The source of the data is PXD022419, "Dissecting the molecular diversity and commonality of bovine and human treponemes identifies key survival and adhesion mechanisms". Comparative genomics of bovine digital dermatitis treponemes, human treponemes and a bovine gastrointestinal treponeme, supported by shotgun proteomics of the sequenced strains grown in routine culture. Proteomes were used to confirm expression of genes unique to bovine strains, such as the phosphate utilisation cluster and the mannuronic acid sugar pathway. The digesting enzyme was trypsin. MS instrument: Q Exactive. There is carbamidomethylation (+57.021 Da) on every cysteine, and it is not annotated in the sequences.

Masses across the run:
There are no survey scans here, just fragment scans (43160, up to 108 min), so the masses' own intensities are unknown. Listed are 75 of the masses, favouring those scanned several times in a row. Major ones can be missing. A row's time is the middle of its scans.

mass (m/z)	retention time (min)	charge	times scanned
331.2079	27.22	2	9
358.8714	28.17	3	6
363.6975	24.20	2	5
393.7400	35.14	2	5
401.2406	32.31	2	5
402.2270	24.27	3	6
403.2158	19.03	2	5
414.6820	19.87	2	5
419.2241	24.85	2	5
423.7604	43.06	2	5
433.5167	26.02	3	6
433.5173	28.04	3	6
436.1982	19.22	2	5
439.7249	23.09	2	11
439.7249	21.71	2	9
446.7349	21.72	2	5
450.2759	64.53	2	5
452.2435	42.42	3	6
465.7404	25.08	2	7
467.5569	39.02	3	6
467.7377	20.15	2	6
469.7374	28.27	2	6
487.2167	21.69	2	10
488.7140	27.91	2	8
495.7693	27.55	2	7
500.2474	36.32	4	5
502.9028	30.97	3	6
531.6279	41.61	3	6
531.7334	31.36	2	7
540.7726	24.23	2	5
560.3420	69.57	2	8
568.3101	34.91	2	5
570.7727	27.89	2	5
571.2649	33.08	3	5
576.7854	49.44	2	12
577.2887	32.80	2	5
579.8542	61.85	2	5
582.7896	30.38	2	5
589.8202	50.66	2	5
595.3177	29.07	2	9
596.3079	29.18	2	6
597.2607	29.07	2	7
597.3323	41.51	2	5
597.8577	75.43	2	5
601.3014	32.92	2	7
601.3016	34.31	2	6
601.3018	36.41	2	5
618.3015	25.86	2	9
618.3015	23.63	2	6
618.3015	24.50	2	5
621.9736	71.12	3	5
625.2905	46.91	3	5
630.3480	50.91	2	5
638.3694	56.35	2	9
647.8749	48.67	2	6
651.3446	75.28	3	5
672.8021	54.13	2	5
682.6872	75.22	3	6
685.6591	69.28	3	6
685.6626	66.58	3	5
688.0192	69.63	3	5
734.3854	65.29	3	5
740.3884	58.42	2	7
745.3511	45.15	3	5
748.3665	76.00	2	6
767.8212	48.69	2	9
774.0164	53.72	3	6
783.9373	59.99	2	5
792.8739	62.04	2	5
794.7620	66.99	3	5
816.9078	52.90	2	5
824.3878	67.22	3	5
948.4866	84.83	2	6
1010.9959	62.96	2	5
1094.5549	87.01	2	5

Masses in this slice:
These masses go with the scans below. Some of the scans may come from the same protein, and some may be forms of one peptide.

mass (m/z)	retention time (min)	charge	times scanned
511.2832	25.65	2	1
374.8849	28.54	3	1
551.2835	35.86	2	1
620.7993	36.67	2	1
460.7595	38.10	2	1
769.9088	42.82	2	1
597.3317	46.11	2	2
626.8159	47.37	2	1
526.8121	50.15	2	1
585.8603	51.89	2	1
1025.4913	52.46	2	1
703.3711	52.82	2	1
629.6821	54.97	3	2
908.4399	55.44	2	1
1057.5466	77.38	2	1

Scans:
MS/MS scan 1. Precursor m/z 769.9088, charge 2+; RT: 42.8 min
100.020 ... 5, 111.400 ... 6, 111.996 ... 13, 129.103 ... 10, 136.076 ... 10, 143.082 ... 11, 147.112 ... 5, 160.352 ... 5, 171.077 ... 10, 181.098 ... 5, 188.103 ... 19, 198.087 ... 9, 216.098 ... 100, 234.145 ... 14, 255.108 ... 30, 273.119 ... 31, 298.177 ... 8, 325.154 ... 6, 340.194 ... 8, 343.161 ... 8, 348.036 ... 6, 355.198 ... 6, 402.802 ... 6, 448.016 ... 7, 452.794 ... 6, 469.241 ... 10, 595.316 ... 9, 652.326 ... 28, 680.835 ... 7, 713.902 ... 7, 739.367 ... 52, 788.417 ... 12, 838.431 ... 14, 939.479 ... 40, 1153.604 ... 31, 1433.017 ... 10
Fragment matches: 147.112 = y1; 234.145 = y2; 595.316 = y5; 652.326 = y6; 739.367 = y7; 838.431 = y8; 939.479 = y9; 1153.604 = y11; 216.098 = b2; 273.119 = b3; 129.103 = y1-18; 198.087 = b2-18; 255.108 = b3-18; 469.241 = b5-18; 188.103 = a2; 343.161 = int SGPT; 136.076 = Y immonium
Hits:
- NTGLTLTVSGPTYSK - 99%
Protein: Na(+)-translocating NADH-quinone reductase subunit C (nqrC, S5ZZH2, Treponema pedis)

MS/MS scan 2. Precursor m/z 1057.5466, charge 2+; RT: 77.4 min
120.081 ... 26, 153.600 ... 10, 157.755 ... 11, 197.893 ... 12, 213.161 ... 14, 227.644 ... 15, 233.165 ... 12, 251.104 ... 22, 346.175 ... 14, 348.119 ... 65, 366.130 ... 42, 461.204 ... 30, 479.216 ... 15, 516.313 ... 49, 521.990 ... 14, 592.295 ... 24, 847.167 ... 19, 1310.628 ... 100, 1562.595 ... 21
Fragment matches: 516.313 = y6; 1310.628 = y14; 366.130 = b3; 479.216 = b4; 592.295 = b5; 348.119 = b3-18; 461.204 = b4-18; 251.104 = a2; 213.161 = int LV; 120.081 = F immonium
Hits:
- DYSILVIPGGFSYADALGAGK - 90%
Protein: Phosphoribosylformylglycinamidine synthetase I (purQ, S5ZQR7, Treponema pedis)

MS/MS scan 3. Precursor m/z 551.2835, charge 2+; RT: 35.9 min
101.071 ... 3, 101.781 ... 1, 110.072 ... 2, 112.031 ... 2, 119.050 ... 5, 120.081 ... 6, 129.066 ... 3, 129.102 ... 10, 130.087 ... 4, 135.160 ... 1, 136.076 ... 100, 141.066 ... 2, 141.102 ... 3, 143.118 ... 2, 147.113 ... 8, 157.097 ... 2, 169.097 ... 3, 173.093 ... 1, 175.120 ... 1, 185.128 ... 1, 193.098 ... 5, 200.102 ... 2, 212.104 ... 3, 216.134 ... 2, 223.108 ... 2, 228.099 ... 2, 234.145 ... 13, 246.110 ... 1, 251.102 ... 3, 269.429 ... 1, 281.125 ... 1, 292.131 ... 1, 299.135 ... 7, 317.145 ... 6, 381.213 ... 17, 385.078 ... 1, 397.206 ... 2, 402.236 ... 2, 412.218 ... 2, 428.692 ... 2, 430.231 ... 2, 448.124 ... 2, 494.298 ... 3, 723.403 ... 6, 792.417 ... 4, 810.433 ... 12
Fragment matches: 147.113 = y1; 234.145 = y2; 381.213 = y3; 494.298 = y4; 723.403 = y7; 810.433 = y8; 129.066 = b2; 292.131 = b3; 129.102 = y1-18; 130.087 = y1-17; 216.134 = y2-18; 792.417 = y8-18; 397.206 = y8-17(2+); 101.071 = a2; 173.093 = int TA; 185.128 = int AI; 223.108 = int YS-28; 228.099 = int SGT-18; 246.110 = int SGT; 251.102 = int YS; 317.145 = int SGTA; 120.081 = F immonium; 136.076 = Y immonium
Hits:
- AGYSGTAIFSK - 99%
Protein: Exodeoxyribonuclease III (xth, S5ZQX8, Treponema pedis)

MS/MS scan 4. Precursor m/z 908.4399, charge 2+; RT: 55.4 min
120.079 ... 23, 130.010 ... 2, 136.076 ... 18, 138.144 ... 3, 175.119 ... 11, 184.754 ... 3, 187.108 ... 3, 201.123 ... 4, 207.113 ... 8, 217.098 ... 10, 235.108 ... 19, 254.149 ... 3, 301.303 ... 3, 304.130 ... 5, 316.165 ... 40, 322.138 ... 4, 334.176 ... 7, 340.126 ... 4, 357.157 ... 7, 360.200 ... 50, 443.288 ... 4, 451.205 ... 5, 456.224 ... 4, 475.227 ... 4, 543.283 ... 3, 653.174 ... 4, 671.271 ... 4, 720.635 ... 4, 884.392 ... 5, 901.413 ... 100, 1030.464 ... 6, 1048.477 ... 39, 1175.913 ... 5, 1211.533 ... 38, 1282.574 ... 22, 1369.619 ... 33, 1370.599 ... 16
Fragment matches: 175.119 = y1; 360.200 = y4; 475.227 = y5; 901.413 = y9; 451.205 = y9(2+); 1048.477 = y10; 1211.533 = y11; 1282.574 = y12; 1369.619 = y13; 235.108 = b2; 334.176 = b3; 884.392 = y9-17; 1030.464 = y10-18; 217.098 = b2-18; 316.165 = b3-18; 207.113 = a2; 187.108 = int SV; 201.123 = int IS; 304.130 = int SAY-18; 322.138 = int SAY; 120.079 = F immonium; 136.076 = Y immonium
Hits:
- FSVISAYFPNSQDGGAR - 99%
Protein: Exodeoxyribonuclease III (xth, S5ZQX8, Treponema pedis)

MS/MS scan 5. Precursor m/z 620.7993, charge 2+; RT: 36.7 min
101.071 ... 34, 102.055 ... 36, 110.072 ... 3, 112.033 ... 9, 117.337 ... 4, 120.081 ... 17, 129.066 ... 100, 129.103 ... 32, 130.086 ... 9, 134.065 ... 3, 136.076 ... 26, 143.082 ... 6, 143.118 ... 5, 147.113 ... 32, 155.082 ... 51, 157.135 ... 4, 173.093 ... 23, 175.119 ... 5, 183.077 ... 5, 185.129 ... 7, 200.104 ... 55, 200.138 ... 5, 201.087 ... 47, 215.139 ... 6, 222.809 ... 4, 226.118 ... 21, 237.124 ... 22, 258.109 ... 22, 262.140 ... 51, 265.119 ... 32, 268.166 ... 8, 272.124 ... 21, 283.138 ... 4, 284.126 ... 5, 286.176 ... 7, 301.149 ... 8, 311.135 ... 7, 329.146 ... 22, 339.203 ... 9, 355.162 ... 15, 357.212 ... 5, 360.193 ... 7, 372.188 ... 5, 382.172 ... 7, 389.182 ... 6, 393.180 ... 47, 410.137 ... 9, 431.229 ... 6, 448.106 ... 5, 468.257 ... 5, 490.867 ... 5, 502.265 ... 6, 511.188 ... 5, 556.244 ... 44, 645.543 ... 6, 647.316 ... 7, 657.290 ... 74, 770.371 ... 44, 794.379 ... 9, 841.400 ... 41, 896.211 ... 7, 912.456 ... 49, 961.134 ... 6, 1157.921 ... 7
Fragment matches: 147.113 = y1; 262.140 = y2; 393.180 = y3; 556.244 = y4; 657.290 = y5; 770.371 = y6; 841.400 = y7; 912.456 = y8; 129.066 = b2; 200.104 = b3; 329.146 = b4; 129.103 = y1-18; 130.086 = y1-17; 311.135 = b4-18; 382.172 = b5-18; 101.071 = a2; 301.149 = a4; 143.082 = int AA; 157.135 = int AI-28; 173.093 = int AE-28; 183.077 = int AE-18; 185.129 = int AI; 201.087 = int AE; 215.139 = int IT; 237.124 = int TY-28; 258.109 = int GAE; 265.119 = int TY; 268.166 = int AIT-18; 272.124 = int AEA; 286.176 = int AIT; 357.212 = int AAIT; 410.137 = int YMD; 511.188 = int TYMD; 102.055 = E immonium; 136.076 = Y immonium
Hits:
- AGAEAAITYMDK - 99%
Protein: Na(+)-translocating NADH-quinone reductase subunit C (nqrC, S5ZZH2, Treponema pedis)

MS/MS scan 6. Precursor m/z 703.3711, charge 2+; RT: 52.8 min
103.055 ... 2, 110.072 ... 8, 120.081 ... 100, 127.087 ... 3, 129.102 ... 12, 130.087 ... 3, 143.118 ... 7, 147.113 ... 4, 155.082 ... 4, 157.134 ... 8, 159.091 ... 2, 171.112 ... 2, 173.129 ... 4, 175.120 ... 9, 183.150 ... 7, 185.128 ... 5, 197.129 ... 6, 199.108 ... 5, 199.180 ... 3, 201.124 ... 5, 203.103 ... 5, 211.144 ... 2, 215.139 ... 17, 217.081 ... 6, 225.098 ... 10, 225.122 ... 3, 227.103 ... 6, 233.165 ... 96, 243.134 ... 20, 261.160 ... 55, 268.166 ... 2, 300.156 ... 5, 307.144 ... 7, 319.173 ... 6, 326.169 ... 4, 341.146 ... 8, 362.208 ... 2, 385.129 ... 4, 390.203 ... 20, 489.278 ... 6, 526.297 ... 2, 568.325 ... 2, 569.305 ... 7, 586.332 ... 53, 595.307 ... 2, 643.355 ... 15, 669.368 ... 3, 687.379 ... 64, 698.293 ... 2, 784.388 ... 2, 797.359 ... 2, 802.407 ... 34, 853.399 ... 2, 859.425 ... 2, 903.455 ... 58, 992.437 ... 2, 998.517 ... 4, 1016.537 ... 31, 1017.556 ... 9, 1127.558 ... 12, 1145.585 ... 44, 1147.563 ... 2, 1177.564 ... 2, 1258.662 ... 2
Fragment matches: 175.120 = y1; 319.173 = y3; 489.278 = y5; 586.332 = y6; 687.379 = y7; 802.407 = y8; 903.455 = y9; 1016.537 = y10; 1145.585 = y11; 1258.662 = y12; 261.160 = b2; 390.203 = b3; 568.325 = y6-18; 569.305 = y6-17; 669.368 = y7-18; 233.165 = a2; 362.208 = a3; 127.087 = int PG-28; 143.118 = int GL-28; 155.082 = int PG; 171.112 = int GL; 197.129 = int LT-18; 199.108 = int TP; 215.139 = int LT; 217.081 = int TD; 225.122 = int LE-18; 243.134 = int LE; 268.166 = int PGL; 120.081 = F immonium
Hits:
- FLELTDTPGLGSR - 99%
Protein: Na(+)-translocating NADH-quinone reductase subunit C (nqrC, S5ZZH2, Treponema pedis)

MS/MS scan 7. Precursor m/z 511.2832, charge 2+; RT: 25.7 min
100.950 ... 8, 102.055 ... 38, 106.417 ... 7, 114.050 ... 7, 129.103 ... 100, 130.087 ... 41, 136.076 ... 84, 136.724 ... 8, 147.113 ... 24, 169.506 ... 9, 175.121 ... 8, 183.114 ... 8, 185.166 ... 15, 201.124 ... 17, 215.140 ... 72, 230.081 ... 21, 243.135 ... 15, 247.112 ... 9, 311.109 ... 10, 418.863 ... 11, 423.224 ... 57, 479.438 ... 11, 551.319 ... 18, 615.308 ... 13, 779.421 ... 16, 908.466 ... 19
Fragment matches: 147.113 = y1; 423.224 = y3; 551.319 = y4; 779.421 = y6; 908.466 = y7; 243.135 = b2; 129.103 = y1-18; 130.087 = y1-17; 215.140 = a2; 102.055 = E immonium
Hits:
- IEEVKFEK - 99%
Protein: Na(+)-translocating NADH-quinone reductase subunit C (nqrC, S5ZZH2, Treponema pedis)

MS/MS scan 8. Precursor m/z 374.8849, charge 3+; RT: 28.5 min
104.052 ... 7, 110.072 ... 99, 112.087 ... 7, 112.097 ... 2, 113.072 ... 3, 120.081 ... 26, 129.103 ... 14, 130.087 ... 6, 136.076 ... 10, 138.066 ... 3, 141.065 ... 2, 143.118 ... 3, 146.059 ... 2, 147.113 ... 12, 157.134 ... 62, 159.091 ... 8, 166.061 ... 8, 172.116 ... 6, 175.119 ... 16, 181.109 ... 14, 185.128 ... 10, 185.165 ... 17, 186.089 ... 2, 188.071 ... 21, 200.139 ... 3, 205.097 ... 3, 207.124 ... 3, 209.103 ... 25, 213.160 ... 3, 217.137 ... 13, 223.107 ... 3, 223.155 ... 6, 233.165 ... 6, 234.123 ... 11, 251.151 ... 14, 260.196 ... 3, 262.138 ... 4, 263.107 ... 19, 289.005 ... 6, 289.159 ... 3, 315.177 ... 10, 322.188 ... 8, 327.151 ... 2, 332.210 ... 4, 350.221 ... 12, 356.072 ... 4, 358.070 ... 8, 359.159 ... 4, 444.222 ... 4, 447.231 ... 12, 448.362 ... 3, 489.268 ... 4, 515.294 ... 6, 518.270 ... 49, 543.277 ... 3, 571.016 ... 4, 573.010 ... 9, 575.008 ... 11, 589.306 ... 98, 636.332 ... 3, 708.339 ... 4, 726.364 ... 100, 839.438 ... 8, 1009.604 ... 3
Fragment matches: 175.119 = y1; 289.159 = y2; 447.231 = y4; 518.270 = y5; 589.306 = y6; 726.364 = y7; 185.128 = b2; 157.134 = a2; 181.109 = int HA-28; 185.165 = int LV-28; 209.103 = int HA; 213.160 = int LV; 223.155 = int LH-28; 251.151 = int LH; 322.188 = int LHA; 350.221 = int VLH; 110.072 = H immonium; 112.087 = R-17 immonium
Hits:
- ALVLHAAGTNR - 99%
Protein: Phosphoribosylformylglycinamidine synthetase I (purQ, S5ZQR7, Treponema pedis)

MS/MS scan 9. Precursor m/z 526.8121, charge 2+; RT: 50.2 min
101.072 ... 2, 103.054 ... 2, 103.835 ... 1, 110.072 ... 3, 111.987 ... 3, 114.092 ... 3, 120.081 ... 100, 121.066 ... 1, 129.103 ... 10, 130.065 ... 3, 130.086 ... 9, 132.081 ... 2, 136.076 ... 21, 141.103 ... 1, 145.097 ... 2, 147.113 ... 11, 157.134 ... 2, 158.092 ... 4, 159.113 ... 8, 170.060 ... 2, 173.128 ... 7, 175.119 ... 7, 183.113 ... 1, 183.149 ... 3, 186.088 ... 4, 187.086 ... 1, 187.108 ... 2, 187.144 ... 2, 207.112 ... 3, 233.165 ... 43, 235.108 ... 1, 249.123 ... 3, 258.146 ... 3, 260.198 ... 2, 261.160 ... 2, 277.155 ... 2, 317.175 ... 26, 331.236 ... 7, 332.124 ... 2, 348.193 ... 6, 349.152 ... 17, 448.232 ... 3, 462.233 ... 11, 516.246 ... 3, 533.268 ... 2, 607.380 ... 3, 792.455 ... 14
Fragment matches: 147.113 = y1; 260.198 = y2; 331.236 = y3; 607.380 = y5; 792.455 = y7; 261.160 = b2; 129.103 = y1-18; 130.086 = y1-17; 233.165 = a2; 158.092 = int NA-28; 186.088 = int NA; 207.112 = int AY-28; 235.108 = int AY; 277.155 = int YL; 348.193 = int AYL; 349.152 = int NAY; 462.233 = int INAY; 120.081 = F immonium; 136.076 = Y immonium
Hits:
- FINAYLALK - 95%
Protein: Na(+)-translocating NADH-quinone reductase subunit C (nqrC, S5ZZH2, Treponema pedis)

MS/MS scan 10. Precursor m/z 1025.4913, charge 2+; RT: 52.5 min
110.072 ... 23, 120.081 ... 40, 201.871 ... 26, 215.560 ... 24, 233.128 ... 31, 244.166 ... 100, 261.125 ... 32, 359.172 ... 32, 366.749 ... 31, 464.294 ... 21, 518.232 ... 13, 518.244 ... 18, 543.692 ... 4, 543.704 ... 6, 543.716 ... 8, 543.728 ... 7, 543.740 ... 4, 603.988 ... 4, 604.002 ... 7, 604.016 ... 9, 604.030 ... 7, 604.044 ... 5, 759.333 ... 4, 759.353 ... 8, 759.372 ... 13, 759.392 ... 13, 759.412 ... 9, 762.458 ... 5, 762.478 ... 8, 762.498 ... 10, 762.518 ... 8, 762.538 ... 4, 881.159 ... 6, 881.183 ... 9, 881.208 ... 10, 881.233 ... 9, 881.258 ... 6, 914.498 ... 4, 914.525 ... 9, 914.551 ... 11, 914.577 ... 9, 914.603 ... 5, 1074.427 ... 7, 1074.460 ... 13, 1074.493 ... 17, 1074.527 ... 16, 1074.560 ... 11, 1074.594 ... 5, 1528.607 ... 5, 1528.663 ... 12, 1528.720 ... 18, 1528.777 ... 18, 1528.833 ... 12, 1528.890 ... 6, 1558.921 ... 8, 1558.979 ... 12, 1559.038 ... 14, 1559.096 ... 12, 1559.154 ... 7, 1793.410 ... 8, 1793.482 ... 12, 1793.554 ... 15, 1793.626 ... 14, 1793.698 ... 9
Fragment matches: 244.166 = y2; 518.244 = y4; 759.372 = y7; 1074.527 = y10; 1528.720 = y15; 261.125 = b2; 233.128 = a2; 359.172 = int PFN; 120.081 = F immonium
Hits:
- YPFNPNGSVSDIAGICNPK - 90%
Protein: Phosphoribosylformylglycinamidine synthetase I (purQ, S5ZQR7, Treponema pedis)

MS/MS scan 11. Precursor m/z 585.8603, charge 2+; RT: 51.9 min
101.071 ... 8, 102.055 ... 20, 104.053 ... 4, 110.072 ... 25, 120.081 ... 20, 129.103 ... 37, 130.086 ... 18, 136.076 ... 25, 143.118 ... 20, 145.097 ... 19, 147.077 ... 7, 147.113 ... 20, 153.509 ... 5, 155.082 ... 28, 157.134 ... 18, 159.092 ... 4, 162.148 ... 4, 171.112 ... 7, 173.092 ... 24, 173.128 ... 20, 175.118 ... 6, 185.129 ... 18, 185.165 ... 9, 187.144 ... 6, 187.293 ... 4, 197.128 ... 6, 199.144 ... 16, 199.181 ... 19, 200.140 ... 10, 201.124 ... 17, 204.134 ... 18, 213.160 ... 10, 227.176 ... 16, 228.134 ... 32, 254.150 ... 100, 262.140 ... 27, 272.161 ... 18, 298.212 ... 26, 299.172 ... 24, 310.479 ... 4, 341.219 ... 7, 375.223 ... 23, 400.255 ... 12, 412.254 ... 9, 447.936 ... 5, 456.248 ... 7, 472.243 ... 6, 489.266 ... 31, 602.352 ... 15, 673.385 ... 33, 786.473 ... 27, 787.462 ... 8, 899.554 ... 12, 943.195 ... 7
Fragment matches: 147.113 = y1; 262.140 = y2; 375.223 = y3; 489.266 = y4; 602.352 = y5; 673.385 = y6; 786.473 = y7; 899.554 = y8; 173.092 = b2; 272.161 = b3; 129.103 = y1-18; 130.086 = y1-17; 472.243 = y4-17; 155.082 = b2-18; 254.150 = b3-18; 145.097 = a2; 157.134 = int IA-28; 173.128 = int TV-28; 185.129 = int IA; 185.165 = int VL-28; 199.181 = int LI-28; 200.140 = int IN-28; 201.124 = int TV; 213.160 = int VL; 227.176 = int LI; 228.134 = int IN; 298.212 = int LIA; 299.172 = int AIN; 341.219 = int INL; 412.254 = int IAIN; 456.248 = int INLD
Hits:
- ATVLIAINLDK - 99%
Protein: Na(+)-translocating NADH-quinone reductase subunit C (nqrC, S5ZZH2, Treponema pedis)

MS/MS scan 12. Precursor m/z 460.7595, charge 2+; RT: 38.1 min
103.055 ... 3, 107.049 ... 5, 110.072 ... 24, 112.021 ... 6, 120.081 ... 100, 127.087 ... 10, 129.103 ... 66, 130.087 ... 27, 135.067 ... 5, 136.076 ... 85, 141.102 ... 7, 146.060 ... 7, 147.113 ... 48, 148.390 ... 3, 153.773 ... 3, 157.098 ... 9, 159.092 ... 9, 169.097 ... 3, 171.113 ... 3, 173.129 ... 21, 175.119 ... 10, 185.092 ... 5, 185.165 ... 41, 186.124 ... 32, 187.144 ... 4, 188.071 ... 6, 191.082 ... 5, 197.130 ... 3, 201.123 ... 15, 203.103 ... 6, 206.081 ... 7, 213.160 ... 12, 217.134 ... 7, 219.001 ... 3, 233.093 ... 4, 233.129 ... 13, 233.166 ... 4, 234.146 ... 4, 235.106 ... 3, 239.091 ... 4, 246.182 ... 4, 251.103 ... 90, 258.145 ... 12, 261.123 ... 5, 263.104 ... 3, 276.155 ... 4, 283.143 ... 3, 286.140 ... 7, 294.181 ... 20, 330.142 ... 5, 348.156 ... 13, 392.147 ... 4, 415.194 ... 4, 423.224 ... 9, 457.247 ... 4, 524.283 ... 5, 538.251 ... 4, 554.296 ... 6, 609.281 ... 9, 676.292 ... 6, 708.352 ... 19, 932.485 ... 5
Fragment matches: 147.113 = y1; 276.155 = y2; 423.224 = y3; 538.251 = y4; 609.281 = y5; 708.352 = y6; 213.160 = b2; 129.103 = y1-18; 130.087 = y1-17; 258.145 = y2-18; 185.165 = a2; 286.140 = int VAD; 392.147 = int DFE; 120.081 = F immonium
Hits:
- VLVADFEK - 99%
Protein: Exodeoxyribonuclease III (xth, S5ZQX8, Treponema pedis)

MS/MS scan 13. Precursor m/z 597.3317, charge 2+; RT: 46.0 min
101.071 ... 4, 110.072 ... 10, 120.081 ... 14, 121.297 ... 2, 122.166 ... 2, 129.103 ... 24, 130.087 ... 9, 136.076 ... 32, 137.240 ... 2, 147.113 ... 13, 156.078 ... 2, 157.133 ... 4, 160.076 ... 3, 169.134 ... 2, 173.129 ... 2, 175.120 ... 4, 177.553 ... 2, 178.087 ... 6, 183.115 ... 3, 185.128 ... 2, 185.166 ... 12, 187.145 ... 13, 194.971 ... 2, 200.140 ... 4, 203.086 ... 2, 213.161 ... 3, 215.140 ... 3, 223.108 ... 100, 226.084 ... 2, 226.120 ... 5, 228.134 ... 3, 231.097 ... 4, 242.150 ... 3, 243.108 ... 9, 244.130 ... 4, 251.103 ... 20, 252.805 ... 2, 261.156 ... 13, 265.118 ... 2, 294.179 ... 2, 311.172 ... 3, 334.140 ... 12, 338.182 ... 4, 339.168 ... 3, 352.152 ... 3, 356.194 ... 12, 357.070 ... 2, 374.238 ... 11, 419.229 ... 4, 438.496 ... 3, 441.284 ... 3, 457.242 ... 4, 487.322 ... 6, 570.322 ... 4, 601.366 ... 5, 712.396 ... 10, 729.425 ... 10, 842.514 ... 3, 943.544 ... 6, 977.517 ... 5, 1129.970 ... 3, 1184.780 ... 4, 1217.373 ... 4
Fragment matches: 147.113 = y1; 261.156 = y2; 374.238 = y3; 487.322 = y4; 601.366 = y5; 729.425 = y6; 842.514 = y7; 943.544 = y8; 251.103 = b2; 352.152 = b3; 129.103 = y1-18; 130.087 = y1-17; 244.130 = y2-17; 712.396 = y6-17; 334.140 = b3-18; 223.108 = a2; 187.145 = int TL-28; 200.140 = int NI-28; 215.140 = int TL; 228.134 = int NI; 242.150 = int LQ; 243.108 = int QN; 265.118 = int YT; 356.194 = int LQN; 457.242 = int TLQN; 101.071 = Q immonium; 136.076 = Y immonium
Hits:
- SYTLQNILNK - 99%
Protein: RRF2 family protein (TPE_0905, S6A3B0, Treponema pedis)

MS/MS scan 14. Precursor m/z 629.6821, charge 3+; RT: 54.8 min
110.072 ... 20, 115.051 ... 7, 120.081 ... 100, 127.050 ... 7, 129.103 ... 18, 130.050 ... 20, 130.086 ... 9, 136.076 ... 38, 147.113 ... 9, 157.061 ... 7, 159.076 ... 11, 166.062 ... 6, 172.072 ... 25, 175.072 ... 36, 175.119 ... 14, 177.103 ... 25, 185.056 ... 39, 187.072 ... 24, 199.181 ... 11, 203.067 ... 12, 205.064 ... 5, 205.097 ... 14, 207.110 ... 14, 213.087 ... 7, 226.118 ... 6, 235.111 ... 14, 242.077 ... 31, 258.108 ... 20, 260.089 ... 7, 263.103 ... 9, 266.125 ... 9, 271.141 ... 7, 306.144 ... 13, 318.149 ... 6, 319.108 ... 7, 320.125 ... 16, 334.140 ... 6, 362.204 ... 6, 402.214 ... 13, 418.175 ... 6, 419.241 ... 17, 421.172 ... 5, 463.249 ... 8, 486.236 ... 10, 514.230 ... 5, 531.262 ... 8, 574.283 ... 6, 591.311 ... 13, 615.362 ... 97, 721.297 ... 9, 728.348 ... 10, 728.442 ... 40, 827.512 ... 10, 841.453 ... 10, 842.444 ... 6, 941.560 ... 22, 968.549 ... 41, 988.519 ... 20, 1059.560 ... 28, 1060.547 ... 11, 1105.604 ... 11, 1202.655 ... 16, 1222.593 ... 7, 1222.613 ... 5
Fragment matches: 175.119 = y1; 968.549 = y8; 1105.604 = y9; 1202.655 = y10; 172.072 = b2; 271.141 = b3; 110.072 = H immonium
Hits:
- GNVLGLMPHPENNIIIR - 90%
Protein: Phosphoribosylformylglycinamidine synthetase I (purQ, S5ZQR7, Treponema pedis)
Probably co-isolated: DSGFDAAYAFIHQTSQK/3 at m/z 629.30, with 147.113 = y1; 203.067 = b2; 260.089 = b3; 362.204 = y3; 463.249 = y4; 591.311 = y5; 841.453 = y7; 988.519 = y8; 1059.560 = y9; 1222.613 = y10

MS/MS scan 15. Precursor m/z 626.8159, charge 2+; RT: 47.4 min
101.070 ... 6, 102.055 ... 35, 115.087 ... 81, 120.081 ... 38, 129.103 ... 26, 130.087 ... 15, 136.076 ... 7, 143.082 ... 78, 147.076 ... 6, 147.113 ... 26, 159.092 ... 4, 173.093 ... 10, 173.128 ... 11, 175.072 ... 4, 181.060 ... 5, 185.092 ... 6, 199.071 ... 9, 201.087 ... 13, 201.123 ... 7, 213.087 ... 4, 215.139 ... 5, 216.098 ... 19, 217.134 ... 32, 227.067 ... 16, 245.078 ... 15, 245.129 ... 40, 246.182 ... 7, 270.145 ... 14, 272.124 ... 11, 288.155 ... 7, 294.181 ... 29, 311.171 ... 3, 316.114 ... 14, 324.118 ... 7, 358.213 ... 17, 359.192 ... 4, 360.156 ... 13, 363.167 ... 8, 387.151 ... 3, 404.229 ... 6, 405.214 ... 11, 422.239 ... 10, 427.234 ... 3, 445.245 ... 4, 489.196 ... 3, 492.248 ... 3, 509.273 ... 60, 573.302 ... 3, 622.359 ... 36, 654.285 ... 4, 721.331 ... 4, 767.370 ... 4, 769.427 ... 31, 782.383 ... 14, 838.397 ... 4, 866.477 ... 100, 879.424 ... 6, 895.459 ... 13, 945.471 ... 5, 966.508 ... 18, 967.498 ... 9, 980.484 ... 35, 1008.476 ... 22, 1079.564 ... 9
Fragment matches: 147.113 = y1; 294.181 = y2; 422.239 = y3; 509.273 = y4; 622.359 = y5; 769.427 = y6; 866.477 = y7; 143.082 = b2; 272.124 = b3; 387.151 = b4; 129.103 = y1-18; 130.087 = y1-17; 404.229 = y3-18; 405.214 = y3-17; 492.248 = y4-17; 115.087 = a2; 173.093 = int AE-28; 173.128 = int IS-28; 185.092 = int DP-28; 201.087 = int AE; 201.123 = int IS; 213.087 = int DP; 216.098 = int SQ; 217.134 = int PF-28; 227.067 = int ED-18; 245.078 = int ED; 245.129 = int PF; 316.114 = int AED; 358.213 = int PFI; 360.156 = int DPF; 363.167 = int SQF; 445.245 = int PFIS; 489.196 = int EDPF; 573.302 = int PFISQ; 101.070 = Q immonium; 102.055 = E immonium; 120.081 = F immonium
Hits:
- AAEDPFISQFK - 99%
Protein: Na(+)-translocating NADH-quinone reductase subunit C (nqrC, S5ZZH2, Treponema pedis)

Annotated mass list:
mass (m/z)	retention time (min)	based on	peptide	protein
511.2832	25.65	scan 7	IEEVKFEK	nqrC
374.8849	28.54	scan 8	ALVLHAAGTNR	purQ
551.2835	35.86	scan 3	AGYSGTAIFSK	xth
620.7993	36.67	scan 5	AGAEAAITYMDK	nqrC
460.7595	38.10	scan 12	VLVADFEK	xth
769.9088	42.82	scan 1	NTGLTLTVSGPTYSK	nqrC
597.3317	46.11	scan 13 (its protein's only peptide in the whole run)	SYTLQNILNK	RRF2 family protein (S6A3B0) (rests on one peptide)
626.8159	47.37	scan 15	AAEDPFISQFK	nqrC
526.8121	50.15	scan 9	FINAYLALK	nqrC
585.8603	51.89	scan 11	ATVLIAINLDK	nqrC
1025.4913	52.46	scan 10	YPFNPNGSVSDIAGICNPK	purQ
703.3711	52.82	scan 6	FLELTDTPGLGSR	nqrC
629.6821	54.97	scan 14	GNVLGLMPHPENNIIIR	purQ
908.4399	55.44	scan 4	FSVISAYFPNSQDGGAR	xth
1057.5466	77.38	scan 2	DYSILVIPGGFSYADALGAGK	purQ

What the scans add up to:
- Scans 1, 5, 6, 7, 9, 11 and 15: 7 peptides of Na(+)-translocating NADH-quinone reductase subunit C (nqrC, S5ZZH2, Treponema pedis). These scans cover residues 33-40, 71-79, 83-108, 115-138 and 171-182 of its 191 residues.
- Scans 2, 8, 10 and 14: 4 peptides of Phosphoribosylformylglycinamidine synthetase I (purQ, S5ZQR7, Treponema pedis). These scans cover residues 5-15, 47-67 and 206-241 of its 267 residues.
- Scans 3, 4 and 12: 3 peptides of Exodeoxyribonuclease III (xth, S5ZQX8, Treponema pedis). These scans cover residues 68-78 and 98-122 of its 256 residues.